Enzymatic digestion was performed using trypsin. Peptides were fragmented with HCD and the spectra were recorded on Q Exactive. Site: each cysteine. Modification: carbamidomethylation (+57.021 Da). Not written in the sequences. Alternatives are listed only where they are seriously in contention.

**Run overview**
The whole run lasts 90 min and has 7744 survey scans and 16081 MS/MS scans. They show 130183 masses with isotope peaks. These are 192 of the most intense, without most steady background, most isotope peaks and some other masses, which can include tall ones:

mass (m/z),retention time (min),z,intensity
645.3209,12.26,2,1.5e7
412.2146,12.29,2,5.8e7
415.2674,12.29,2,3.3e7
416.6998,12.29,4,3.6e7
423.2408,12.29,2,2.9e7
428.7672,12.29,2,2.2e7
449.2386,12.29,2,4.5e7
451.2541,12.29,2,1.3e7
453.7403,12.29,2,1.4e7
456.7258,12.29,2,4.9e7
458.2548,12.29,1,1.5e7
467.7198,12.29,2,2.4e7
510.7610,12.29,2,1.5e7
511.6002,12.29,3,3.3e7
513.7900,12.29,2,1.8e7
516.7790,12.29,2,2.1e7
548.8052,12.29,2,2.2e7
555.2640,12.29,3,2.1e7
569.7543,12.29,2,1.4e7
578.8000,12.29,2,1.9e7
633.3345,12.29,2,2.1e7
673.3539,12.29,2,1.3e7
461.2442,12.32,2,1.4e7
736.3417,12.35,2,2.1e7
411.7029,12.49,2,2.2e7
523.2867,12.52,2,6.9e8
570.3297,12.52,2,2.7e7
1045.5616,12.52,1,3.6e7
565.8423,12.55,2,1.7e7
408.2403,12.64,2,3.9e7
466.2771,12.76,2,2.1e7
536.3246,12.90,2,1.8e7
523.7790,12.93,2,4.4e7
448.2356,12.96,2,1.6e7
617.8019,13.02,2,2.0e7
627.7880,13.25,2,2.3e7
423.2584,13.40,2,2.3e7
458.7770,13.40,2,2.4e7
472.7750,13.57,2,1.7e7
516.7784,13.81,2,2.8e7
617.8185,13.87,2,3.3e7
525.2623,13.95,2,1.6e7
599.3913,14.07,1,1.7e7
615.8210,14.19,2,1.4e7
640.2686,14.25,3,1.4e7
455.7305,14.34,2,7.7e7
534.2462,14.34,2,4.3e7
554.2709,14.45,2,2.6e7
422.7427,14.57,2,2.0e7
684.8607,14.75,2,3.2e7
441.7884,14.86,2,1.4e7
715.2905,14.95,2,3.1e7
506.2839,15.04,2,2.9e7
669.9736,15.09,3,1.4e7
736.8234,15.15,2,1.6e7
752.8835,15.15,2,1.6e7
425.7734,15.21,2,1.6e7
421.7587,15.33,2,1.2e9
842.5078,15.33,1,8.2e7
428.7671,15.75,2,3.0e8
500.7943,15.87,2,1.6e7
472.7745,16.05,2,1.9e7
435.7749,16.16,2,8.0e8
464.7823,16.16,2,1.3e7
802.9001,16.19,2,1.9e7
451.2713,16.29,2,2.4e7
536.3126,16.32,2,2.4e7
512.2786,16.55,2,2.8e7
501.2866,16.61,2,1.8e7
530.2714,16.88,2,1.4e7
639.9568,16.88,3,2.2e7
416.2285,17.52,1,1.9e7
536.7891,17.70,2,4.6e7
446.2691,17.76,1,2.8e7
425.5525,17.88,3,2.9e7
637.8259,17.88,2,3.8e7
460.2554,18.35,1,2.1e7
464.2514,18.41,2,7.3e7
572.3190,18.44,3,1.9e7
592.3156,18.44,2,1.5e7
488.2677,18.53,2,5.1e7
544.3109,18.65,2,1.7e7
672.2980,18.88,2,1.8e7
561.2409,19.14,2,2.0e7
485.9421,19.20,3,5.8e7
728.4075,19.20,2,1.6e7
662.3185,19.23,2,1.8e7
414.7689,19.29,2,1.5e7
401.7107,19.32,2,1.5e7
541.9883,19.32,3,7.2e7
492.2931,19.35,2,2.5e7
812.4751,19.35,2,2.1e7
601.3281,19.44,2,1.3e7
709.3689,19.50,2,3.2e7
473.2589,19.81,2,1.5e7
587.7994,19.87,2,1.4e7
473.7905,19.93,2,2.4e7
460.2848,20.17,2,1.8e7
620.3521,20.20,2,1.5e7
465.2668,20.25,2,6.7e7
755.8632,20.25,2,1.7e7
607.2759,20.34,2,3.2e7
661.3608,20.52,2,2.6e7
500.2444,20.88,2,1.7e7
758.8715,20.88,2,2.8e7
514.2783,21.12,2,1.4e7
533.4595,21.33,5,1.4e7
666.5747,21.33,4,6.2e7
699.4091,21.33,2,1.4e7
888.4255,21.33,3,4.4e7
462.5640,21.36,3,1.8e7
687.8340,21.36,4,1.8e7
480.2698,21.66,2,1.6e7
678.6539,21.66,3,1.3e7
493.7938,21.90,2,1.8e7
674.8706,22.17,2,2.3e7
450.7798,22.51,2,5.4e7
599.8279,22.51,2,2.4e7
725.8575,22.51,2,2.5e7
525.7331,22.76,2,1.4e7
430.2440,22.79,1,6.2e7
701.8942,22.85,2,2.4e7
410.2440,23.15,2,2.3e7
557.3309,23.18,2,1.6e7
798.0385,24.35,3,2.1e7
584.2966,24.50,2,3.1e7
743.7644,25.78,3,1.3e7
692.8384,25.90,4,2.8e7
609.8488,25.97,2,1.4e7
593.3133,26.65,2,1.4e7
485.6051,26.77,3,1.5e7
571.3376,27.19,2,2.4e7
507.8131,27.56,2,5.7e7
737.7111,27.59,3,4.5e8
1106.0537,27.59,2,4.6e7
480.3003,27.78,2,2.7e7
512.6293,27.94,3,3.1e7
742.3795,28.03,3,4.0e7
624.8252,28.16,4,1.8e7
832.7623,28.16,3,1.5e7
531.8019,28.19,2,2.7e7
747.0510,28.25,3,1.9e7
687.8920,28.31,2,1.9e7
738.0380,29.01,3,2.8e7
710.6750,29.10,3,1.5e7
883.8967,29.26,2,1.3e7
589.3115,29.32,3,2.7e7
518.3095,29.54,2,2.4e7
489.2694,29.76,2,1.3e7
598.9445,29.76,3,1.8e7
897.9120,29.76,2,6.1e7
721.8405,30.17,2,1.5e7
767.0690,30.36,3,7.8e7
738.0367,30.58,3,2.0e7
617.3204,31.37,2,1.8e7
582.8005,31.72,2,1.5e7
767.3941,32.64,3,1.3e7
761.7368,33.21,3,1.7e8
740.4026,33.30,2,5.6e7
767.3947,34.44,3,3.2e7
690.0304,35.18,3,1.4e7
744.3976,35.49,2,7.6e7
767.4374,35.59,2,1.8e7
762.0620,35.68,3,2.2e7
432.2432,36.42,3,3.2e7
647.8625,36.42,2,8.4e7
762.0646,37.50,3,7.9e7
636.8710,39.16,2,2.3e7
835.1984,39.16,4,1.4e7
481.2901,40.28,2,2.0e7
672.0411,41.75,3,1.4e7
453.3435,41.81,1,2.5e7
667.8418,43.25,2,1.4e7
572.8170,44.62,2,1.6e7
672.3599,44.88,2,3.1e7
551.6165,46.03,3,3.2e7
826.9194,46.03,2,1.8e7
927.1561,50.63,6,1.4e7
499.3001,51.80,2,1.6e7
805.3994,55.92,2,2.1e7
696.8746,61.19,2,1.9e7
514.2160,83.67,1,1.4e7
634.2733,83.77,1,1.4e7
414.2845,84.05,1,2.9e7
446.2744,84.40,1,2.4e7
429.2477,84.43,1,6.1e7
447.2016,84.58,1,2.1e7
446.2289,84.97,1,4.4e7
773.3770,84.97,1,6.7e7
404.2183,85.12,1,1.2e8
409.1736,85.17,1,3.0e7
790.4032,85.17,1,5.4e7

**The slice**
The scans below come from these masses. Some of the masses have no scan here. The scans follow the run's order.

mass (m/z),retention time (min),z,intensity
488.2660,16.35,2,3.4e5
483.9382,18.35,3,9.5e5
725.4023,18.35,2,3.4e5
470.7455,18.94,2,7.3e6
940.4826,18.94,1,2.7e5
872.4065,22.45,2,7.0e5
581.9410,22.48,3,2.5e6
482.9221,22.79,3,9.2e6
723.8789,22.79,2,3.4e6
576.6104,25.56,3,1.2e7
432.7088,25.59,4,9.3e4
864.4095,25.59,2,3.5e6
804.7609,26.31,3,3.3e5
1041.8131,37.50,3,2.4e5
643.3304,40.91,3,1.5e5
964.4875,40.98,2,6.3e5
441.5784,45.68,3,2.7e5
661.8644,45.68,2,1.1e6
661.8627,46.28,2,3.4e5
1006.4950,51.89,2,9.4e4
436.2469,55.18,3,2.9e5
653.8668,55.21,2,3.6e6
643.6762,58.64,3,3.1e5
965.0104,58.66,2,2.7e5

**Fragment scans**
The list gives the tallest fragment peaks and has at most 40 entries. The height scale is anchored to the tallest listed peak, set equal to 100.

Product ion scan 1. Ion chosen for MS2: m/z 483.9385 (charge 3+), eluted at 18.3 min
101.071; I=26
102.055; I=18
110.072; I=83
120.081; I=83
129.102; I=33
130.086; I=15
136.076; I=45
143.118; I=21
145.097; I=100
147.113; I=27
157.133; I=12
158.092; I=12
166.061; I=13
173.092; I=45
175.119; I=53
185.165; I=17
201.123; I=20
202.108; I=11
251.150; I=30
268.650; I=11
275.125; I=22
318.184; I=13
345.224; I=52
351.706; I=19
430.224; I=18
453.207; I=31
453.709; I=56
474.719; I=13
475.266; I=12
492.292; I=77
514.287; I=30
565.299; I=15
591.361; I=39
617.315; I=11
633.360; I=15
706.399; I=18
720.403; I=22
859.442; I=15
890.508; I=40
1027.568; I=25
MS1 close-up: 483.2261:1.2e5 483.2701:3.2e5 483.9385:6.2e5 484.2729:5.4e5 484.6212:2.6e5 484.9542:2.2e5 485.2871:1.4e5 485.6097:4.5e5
Top candidate: TAIHHGLEVFGIR, 99%
Peaks accounted for: {"immonium E": 102.055, "immonium H": 110.072, "immonium F": 120.081, "a2": 145.097, "y1-NH3": 158.092, "b2": 173.092, "y1": 175.119, "int. IH": 251.150, "int. HH": 275.125, "y3": 345.224, "b8++": 430.224, "y4-NH3": 475.266, "y4": 492.292, "y9++": 514.287, "y5": 591.361, "b6": 617.315, "y6": 720.403, "b8": 859.442, "y8": 890.508, "y9": 1027.568}

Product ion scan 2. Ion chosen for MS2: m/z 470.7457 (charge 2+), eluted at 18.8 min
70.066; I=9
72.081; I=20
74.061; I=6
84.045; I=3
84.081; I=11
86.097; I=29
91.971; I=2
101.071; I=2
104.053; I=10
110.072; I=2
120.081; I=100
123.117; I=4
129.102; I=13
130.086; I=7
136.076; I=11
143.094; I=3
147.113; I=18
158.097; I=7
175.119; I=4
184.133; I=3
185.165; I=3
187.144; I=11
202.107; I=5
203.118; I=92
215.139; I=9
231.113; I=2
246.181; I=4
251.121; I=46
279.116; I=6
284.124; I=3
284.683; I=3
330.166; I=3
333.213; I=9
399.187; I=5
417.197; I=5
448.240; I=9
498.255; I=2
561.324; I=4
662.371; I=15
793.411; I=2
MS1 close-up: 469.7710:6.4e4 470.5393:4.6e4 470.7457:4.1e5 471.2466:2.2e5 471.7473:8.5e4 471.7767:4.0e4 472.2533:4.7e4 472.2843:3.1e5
Top candidate: FMTIDSVK, 99%
Peaks accounted for: {"immonium V": 72.081, "immonium T": 74.061, "immonium K-NH3": 84.081, "immonium L/I": 86.097, "immonium M": 104.053, "immonium F": 120.081, "y1-H2O": 129.102, "y1-NH3": 130.086, "y1": 147.113, "int. TI-CO": 187.144, "int. TI": 215.139, "y2": 246.181, "a2": 251.121, "b2": 279.116, "int. TID": 330.166, "y3": 333.213, "int. TIDS": 417.197, "y4": 448.240, "y5": 561.324, "y6": 662.371, "y7": 793.411}

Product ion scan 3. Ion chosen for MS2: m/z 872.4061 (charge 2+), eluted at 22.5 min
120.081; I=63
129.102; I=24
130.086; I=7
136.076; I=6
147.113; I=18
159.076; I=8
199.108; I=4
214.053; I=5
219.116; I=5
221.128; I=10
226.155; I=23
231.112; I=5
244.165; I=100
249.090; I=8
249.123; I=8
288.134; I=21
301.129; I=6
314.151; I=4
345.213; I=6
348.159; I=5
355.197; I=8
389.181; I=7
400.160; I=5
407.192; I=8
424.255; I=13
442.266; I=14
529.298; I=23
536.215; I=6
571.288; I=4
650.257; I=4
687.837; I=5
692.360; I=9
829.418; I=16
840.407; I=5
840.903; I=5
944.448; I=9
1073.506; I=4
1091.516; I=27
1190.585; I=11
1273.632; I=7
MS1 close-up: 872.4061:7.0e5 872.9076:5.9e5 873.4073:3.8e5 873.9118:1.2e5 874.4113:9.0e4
Top candidate: GTFTM[Oxidation]VFDHYSPTPK, 99%
Peaks accounted for: {"immonium F": 120.081, "y1-H2O": 129.102, "y1-NH3": 130.086, "immonium Y": 136.076, "y1": 147.113, "b2": 159.076, "int. PT": 199.108, "int. TF-CO": 221.128, "y2-H2O": 226.155, "int. TF-H2O": 231.112, "y2": 244.165, "int. TM[Oxidation]": 249.090, "int. TF": 249.123, "b3-H2O": 288.134, "int. HY": 301.129, "y3": 345.213, "int. TM[Oxidation]V": 348.159, "b4-H2O": 389.181, "int. FDH": 400.160, "b4": 407.192, "y4-H2O": 424.255, "y4": 442.266, "y5": 529.298, "b5-H2O": 536.215, "y6": 692.360, "y7": 829.418, "precursor-CH4SO++": 840.407, "precursor-CH4SO++ isotope": 840.903, "y8": 944.448, "y9-H2O": 1073.506, "y9": 1091.516, "y10": 1190.585}

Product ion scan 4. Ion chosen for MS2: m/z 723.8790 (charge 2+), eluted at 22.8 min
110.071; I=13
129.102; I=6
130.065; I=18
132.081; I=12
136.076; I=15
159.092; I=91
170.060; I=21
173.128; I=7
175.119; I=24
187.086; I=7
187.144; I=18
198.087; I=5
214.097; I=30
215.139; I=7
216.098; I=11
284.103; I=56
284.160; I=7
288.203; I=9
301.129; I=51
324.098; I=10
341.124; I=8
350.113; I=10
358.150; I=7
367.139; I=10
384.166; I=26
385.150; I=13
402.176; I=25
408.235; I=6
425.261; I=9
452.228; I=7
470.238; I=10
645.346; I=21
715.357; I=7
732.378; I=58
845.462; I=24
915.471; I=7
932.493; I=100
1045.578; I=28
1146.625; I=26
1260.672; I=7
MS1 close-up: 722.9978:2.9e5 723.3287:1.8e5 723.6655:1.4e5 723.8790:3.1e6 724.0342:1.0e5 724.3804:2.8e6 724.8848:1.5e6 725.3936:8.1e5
Top candidate: WNTISISGYHIR, 99%
Peaks accounted for: {"immonium H": 110.071, "immonium Y": 136.076, "immonium W": 159.092, "y1": 175.119, "int. TI-CO": 187.144, "int. NT-H2O": 198.087, "int. TI": 215.139, "int. NT": 216.098, "b2-NH3": 284.103, "y2": 288.203, "b2": 301.129, "int. GYH": 358.150, "b3-H2O": 384.166, "b3-NH3": 385.150, "b3": 402.176, "y3-NH3": 408.235, "y3": 425.261, "y5": 645.346, "precursor-NH3++": 715.357, "y6": 732.378, "y7": 845.462, "y8-NH3": 915.471, "y8": 932.493, "y9": 1045.578, "y10": 1146.625, "y11": 1260.672}

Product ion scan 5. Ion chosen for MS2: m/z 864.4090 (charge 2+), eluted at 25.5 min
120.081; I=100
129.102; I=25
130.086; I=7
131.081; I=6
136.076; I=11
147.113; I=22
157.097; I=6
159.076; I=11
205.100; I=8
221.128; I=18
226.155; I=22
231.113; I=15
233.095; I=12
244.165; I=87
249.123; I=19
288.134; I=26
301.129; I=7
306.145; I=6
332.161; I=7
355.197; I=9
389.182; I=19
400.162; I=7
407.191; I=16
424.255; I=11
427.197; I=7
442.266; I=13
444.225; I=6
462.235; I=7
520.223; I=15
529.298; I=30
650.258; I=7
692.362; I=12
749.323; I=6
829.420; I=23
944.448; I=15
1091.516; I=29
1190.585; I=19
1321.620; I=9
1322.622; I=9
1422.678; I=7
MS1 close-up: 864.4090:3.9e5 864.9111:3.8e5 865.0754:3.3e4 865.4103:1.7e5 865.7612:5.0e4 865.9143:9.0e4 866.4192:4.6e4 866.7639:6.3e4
Relative to scan 3, the neutral mass is about 15.99 Da lighter. The peaks in common include scan 3's y2, y4, y5, y6, y7, y8, y9 and y10.
Top candidate: GTFTMVFDHYSPTPK, 99%
Peaks accounted for: {"immonium F": 120.081, "y1-H2O": 129.102, "y1-NH3": 130.086, "a2": 131.081, "immonium Y": 136.076, "y1": 147.113, "b2": 159.076, "int. TM-CO": 205.100, "int. TF-CO": 221.128, "y2-H2O": 226.155, "int. TF-H2O": 231.113, "int. TM": 233.095, "y2": 244.165, "int. TF": 249.123, "b3-H2O": 288.134, "int. HY": 301.129, "b3": 306.145, "int. TMV": 332.161, "b4-H2O": 389.182, "int. FDH": 400.162, "b4": 407.191, "y4-H2O": 424.255, "y4": 442.266, "b5-H2O": 520.223, "y5": 529.298, "y6": 692.362, "y7": 829.420, "y8": 944.448, "y9": 1091.516, "y10": 1190.585, "y11": 1321.620, "y11 isotope": 1322.622, "y12": 1422.678}

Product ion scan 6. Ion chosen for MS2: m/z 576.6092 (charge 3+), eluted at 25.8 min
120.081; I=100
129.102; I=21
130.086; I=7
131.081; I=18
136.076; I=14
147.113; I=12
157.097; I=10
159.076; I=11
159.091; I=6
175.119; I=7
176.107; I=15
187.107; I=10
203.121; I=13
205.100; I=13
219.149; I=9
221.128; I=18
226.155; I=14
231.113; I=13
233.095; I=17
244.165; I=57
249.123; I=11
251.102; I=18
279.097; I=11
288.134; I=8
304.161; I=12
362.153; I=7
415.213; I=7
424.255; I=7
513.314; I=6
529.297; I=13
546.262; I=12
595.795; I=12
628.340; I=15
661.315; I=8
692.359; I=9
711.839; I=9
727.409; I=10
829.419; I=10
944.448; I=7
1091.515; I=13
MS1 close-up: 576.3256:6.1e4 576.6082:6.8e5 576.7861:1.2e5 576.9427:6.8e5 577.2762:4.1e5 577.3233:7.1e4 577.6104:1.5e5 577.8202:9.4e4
Same neutral mass as scan 5, at another charge and at about the same time. Shared peaks include that scan's b2, y1, y2, y5, y6, y7, y8 and y9.
Top candidate: GTFTMVFDHYSPTPK, 99%
Peaks accounted for: {"immonium F": 120.081, "y1-H2O": 129.102, "y1-NH3": 130.086, "a2": 131.081, "immonium Y": 136.076, "y1": 147.113, "b2": 159.076, "int. TM-CO": 205.100, "int. TF-CO": 221.128, "y2-H2O": 226.155, "int. TF-H2O": 231.113, "int. TM": 233.095, "y2": 244.165, "int. TF": 249.123, "int. YS": 251.102, "b3-H2O": 288.134, "y7++": 415.213, "y4-H2O": 424.255, "y5": 529.297, "y9++": 546.262, "y10++": 595.795, "y11++": 661.315, "y6": 692.359, "y12++": 711.839, "y7": 829.419, "y8": 944.448, "y9": 1091.515}

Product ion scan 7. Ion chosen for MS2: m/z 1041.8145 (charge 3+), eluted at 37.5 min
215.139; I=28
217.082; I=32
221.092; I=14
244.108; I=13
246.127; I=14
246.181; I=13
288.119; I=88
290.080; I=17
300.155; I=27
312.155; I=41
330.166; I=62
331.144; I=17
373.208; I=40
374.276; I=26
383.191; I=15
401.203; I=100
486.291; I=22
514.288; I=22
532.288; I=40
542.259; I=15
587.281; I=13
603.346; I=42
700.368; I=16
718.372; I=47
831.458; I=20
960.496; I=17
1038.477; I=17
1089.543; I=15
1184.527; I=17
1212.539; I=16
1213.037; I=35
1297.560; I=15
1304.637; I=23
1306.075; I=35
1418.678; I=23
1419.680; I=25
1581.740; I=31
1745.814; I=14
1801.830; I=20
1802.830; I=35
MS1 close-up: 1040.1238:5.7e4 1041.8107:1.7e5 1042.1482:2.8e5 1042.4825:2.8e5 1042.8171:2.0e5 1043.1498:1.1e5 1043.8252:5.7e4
Top candidate: LTDALWGYECLGYYNSQEEIDNDKVK, 99%
Peaks accounted for: {"b2": 215.139, "int. TD": 217.082, "int. GY": 221.092, "int. WG": 244.108, "y2": 246.181, "int. TDA": 288.119, "int. EC": 290.080, "int. DAL": 300.155, "b3-H2O": 312.155, "b3": 330.166, "int. CLG": 331.144, "a4": 373.208, "y3": 374.276, "b4-H2O": 383.191, "b4": 401.203, "a5": 486.291, "b5": 514.288, "y5": 603.346, "b6": 700.368, "y6": 718.372, "y7": 831.458, "y8": 960.496, "y9": 1089.543, "y20++": 1212.539, "y20++ isotope": 1213.037, "y11": 1304.637, "y12": 1418.678, "y12 isotope": 1419.680, "y13": 1581.740, "y15": 1801.830, "y15 isotope": 1802.830}

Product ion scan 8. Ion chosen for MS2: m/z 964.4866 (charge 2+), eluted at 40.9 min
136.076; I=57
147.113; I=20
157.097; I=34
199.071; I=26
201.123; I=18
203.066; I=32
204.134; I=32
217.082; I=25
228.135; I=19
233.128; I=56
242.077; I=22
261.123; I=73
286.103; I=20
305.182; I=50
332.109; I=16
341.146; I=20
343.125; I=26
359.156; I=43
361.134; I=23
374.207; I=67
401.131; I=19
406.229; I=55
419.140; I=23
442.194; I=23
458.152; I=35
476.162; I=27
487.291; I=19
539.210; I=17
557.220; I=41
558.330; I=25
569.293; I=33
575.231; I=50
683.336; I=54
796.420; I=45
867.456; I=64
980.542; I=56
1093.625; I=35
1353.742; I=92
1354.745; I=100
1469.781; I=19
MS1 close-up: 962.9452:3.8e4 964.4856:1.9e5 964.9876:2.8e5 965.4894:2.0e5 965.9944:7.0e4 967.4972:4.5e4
Top candidate: VGSDTDPYLLALNYTTGK, 99%
Peaks accounted for: {"immonium Y": 136.076, "y1": 147.113, "b2": 157.097, "int. DT-H2O": 199.071, "int. SD": 203.066, "y2": 204.134, "int. DT": 217.082, "int. LN": 228.135, "int. PY-CO": 233.128, "int. PY": 261.123, "y3": 305.182, "int. DTD": 332.109, "b4-H2O": 341.146, "b4": 359.156, "int. GSDT": 361.134, "int. PYL": 374.207, "y4": 406.229, "int. SDTD": 419.140, "b5-H2O": 442.194, "int. PYLL": 487.291, "b6-H2O": 557.220, "int. PYLLA": 558.330, "y5": 569.293, "b6": 575.231, "y6": 683.336, "y7": 796.420, "y8": 867.456, "y9": 980.542, "y10": 1093.625, "y12": 1353.742, "y12 isotope": 1354.745}

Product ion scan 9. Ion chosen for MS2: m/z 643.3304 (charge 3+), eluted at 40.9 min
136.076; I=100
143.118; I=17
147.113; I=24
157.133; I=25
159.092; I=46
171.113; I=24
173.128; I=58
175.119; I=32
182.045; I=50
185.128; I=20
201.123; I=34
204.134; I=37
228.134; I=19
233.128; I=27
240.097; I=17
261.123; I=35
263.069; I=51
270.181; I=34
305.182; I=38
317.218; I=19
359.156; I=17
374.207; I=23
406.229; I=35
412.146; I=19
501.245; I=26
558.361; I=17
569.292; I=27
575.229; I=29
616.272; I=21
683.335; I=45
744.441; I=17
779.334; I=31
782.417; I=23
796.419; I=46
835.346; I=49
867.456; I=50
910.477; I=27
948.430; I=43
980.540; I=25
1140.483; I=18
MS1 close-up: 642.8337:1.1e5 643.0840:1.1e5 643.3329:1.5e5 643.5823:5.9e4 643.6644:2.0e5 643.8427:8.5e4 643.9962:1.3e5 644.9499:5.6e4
Same neutral mass as scan 8, at another charge and at about the same time. The peaks in common include that scan's y2, y3, y4, y5, y6, y7, y8 and y9.
Top candidate: VGSDTDPYLLALNYTTGK, 99%
Peaks accounted for: {"immonium Y": 136.076, "y1": 147.113, "int. LA-CO": 157.133, "int. LA": 185.128, "y2": 204.134, "int. LN": 228.134, "int. PY-CO": 233.128, "int. PY": 261.123, "y3": 305.182, "b4": 359.156, "int. PYL": 374.207, "y4": 406.229, "y5": 569.292, "b6": 575.229, "y6": 683.335, "y7": 796.419, "b8": 835.346, "y8": 867.456, "b9": 948.430, "y9": 980.540}

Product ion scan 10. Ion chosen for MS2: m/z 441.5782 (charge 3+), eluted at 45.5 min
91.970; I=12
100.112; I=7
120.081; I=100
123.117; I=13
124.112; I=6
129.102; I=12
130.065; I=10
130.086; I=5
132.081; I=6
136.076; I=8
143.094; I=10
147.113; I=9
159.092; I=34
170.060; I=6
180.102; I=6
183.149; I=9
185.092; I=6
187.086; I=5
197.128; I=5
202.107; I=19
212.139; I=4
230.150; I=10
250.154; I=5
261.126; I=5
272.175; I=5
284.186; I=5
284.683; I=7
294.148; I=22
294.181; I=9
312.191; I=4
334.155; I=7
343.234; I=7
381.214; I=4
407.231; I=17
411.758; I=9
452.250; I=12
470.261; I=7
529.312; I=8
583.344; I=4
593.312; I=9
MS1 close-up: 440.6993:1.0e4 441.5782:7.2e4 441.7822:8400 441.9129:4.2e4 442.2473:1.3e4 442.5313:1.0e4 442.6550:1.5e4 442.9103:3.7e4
Top candidate: SPITALFWIM[Oxidation]K, 99%
Peaks accounted for: {"immonium F": 120.081, "y1-H2O": 129.102, "y1-NH3": 130.086, "y1": 147.113, "immonium W": 159.092, "b2": 185.092, "y2-CH4SO": 230.150, "int. IM[Oxidation]": 261.126, "y2": 294.148, "int. PIT-H2O": 294.181, "int. PIT": 312.191, "int. FW": 334.155, "y3-CH4SO": 343.234, "b4-H2O": 381.214, "y3": 407.231, "b5-H2O": 452.250, "b5": 470.261, "y4-CH4SO": 529.312, "b6": 583.344, "y4": 593.312}

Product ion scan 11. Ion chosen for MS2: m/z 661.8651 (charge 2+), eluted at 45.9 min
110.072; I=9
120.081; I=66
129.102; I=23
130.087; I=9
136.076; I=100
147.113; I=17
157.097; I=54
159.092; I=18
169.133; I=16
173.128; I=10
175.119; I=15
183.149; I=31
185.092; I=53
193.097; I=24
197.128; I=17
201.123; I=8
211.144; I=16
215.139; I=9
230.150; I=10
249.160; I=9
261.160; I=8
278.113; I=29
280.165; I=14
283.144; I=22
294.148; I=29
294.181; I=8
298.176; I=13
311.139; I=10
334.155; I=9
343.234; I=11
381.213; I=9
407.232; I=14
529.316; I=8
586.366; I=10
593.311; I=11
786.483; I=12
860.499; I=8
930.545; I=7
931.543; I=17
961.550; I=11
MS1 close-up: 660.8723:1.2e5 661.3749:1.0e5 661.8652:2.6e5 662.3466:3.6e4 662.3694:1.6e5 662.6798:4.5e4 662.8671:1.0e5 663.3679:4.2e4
Same neutral mass as scan 10, in a different charge state and at about the same time. Recurring here: that scan's b2, y1, y2, y3 and y4.
Top candidate: SPITALFWIM[Oxidation]K, 99%
Peaks accounted for: {"immonium F": 120.081, "y1-H2O": 129.102, "y1-NH3": 130.087, "y1": 147.113, "a2": 157.097, "immonium W": 159.092, "b2": 185.092, "y2-CH4SO": 230.150, "b3-H2O": 280.165, "y2": 294.148, "b3": 298.176, "y3-CH4SO": 343.234, "b4-H2O": 381.213, "y3": 407.232, "y4-CH4SO": 529.316, "y4": 593.311, "y7-CH4SO": 860.499, "y8-CH4SO": 961.550}

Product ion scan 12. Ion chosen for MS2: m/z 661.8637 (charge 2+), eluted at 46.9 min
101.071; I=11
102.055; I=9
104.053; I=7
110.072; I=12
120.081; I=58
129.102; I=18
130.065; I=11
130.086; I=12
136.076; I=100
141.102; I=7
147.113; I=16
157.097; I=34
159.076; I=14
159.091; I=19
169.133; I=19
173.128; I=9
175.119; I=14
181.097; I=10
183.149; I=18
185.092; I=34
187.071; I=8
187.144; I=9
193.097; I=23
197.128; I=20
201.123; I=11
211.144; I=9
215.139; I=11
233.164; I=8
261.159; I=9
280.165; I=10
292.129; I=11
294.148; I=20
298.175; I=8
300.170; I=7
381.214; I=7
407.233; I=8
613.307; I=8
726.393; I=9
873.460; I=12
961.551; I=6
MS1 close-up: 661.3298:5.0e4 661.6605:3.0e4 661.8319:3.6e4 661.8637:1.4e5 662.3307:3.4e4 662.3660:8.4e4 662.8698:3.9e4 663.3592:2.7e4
The same neutral mass as scan 10, at another charge. The peaks in common include that scan's b2, y1, y2 and y3.
Top candidate: SPITALFWIM[Oxidation]K, 99%
Peaks accounted for: {"immonium M": 104.053, "immonium F": 120.081, "y1-H2O": 129.102, "y1-NH3": 130.086, "y1": 147.113, "a2": 157.097, "immonium W": 159.091, "b2": 185.092, "b3-H2O": 280.165, "y2": 294.148, "b3": 298.175, "b4-H2O": 381.214, "y3": 407.233, "y8-CH4SO": 961.551}

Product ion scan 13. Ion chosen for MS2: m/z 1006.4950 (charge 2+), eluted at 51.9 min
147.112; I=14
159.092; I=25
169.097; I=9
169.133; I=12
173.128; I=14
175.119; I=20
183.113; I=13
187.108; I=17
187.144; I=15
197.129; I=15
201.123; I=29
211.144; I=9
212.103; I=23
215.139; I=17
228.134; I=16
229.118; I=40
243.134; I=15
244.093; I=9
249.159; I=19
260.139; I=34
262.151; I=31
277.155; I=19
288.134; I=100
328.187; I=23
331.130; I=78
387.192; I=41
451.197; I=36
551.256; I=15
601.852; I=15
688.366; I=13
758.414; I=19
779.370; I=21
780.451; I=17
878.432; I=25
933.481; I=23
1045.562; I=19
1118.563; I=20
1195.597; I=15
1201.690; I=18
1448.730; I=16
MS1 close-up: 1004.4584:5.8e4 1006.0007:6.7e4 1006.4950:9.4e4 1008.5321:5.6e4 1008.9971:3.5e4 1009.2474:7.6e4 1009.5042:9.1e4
Top candidate: unassigned

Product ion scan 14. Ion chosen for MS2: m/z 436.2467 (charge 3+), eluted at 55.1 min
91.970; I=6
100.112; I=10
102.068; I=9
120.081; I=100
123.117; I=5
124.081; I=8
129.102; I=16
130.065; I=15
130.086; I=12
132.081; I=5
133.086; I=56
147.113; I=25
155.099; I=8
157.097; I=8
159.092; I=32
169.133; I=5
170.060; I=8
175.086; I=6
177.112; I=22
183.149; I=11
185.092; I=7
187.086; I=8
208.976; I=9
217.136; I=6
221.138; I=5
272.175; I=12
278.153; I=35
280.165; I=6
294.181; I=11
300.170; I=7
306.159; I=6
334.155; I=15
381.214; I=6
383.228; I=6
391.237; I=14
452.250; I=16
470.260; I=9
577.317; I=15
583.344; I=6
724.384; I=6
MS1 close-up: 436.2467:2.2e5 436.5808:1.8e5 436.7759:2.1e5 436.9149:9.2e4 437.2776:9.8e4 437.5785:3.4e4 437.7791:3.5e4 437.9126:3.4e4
Relative to scan 10, the neutral mass is about 15.99 Da lighter. Recurring here: scan 10's b2, b5, b6 and y1. Moved by the same mass: that scan's y2 to 278.153, y3 to 391.237, y4 to 577.317.
Top candidate: SPITALFWIMK, 99%
Peaks accounted for: {"immonium F": 120.081, "y1-H2O": 129.102, "y1-NH3": 130.086, "y1": 147.113, "a2": 157.097, "immonium W": 159.092, "b2": 185.092, "int. WI-CO": 272.175, "y2": 278.153, "b3-H2O": 280.165, "int. WI": 300.170, "int. FW-CO": 306.159, "int. FW": 334.155, "b4-H2O": 381.214, "int. PITA": 383.228, "y3": 391.237, "b5-H2O": 452.250, "b5": 470.260, "y4": 577.317, "b6": 583.344, "y5": 724.384}

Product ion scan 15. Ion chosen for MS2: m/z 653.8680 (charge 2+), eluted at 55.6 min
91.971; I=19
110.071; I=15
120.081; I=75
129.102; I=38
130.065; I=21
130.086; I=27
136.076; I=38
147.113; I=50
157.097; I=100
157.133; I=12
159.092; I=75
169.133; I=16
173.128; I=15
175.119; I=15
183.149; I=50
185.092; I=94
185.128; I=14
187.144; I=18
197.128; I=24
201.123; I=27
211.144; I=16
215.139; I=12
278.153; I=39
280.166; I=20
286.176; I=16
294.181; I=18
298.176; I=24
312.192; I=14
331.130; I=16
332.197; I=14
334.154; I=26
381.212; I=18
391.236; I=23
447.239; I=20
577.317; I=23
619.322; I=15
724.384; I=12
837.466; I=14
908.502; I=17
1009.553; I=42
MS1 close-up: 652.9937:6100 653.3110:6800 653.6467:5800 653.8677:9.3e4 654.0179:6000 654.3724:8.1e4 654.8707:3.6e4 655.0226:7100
Same neutral mass as scan 14, in a different charge state and at about the same time. The peaks in common include that scan's b2, y1, y2, y3, y4 and y5.
Top candidate: SPITALFWIMK, 99%
Peaks accounted for: {"immonium F": 120.081, "y1-H2O": 129.102, "y1-NH3": 130.086, "y1": 147.113, "a2": 157.097, "int. AL-CO": 157.133, "immonium W": 159.092, "int. PI-CO": 183.149, "b2": 185.092, "int. AL": 185.128, "int. IT-CO": 187.144, "int. IT-H2O": 197.128, "int. PI": 211.144, "int. IT": 215.139, "y2": 278.153, "b3-H2O": 280.166, "int. ITA": 286.176, "int. PIT-H2O": 294.181, "b3": 298.176, "int. PIT": 312.192, "int. ALF": 332.197, "int. FW": 334.154, "b4-H2O": 381.212, "y3": 391.236, "int. LFW": 447.239, "y4": 577.317, "y5": 724.384, "y6": 837.466, "y7": 908.502, "y8": 1009.553}

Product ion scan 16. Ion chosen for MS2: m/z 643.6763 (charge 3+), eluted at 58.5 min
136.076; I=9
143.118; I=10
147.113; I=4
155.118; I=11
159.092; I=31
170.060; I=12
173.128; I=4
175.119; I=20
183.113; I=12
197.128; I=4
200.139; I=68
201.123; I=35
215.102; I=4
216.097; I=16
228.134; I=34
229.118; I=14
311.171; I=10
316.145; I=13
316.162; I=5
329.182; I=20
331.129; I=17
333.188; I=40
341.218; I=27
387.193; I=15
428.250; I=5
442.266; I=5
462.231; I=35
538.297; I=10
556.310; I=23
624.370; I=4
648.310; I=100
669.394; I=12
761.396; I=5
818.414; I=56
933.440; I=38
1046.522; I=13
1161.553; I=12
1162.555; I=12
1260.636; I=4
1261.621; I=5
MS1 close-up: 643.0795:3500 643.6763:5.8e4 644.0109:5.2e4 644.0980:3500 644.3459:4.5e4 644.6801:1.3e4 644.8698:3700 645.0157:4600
Top candidate: NILSQIVDIDGIWEGTR, 99%
Peaks accounted for: {"immonium W": 159.092, "int. LS-CO": 173.128, "y1": 175.119, "int. LS-H2O": 183.113, "a2": 200.139, "int. LS": 201.123, "int. VD": 215.102, "int. SQ": 216.097, "b2": 228.134, "int. DI": 229.118, "int. LSQ-H2O": 311.171, "y5-NH3++": 316.145, "y3-NH3": 316.162, "int. LSQ": 329.182, "y3": 333.188, "b3": 341.218, "b4": 428.250, "int. ILSQ": 442.266, "y4": 462.231, "b5-H2O": 538.297, "b5": 556.310, "y5": 648.310, "b6": 669.394, "y6": 761.396, "y7": 818.414, "y8": 933.440, "y9": 1046.522, "y10": 1161.553, "y10 isotope": 1162.555}

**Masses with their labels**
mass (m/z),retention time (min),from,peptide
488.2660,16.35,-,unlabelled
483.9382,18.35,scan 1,TAIHHGLEVFGIR
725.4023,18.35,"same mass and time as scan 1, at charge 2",TAIHHGLEVFGIR
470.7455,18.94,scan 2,FMTIDSVK
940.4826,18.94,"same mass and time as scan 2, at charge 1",FMTIDSVK
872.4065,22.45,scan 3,GTFTM[Oxidation]VFDHYSPTPK
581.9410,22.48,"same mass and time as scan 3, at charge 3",GTFTM[Oxidation]VFDHYSPTPK
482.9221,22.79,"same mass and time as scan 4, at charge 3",WNTISISGYHIR
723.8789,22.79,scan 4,WNTISISGYHIR
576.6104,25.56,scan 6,GTFTMVFDHYSPTPK
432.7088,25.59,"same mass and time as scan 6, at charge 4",GTFTMVFDHYSPTPK
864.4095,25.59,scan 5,GTFTMVFDHYSPTPK
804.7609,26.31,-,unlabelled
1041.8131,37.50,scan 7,LTDALWGYECLGYYNSQEEIDNDKVK
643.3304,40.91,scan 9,VGSDTDPYLLALNYTTGK
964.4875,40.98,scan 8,VGSDTDPYLLALNYTTGK
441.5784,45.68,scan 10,SPITALFWIM[Oxidation]K
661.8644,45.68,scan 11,SPITALFWIM[Oxidation]K
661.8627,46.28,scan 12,SPITALFWIM[Oxidation]K
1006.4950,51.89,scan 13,unlabelled
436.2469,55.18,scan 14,SPITALFWIMK
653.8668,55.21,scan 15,SPITALFWIMK
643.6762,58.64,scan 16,NILSQIVDIDGIWEGTR
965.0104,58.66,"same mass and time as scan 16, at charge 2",NILSQIVDIDGIWEGTR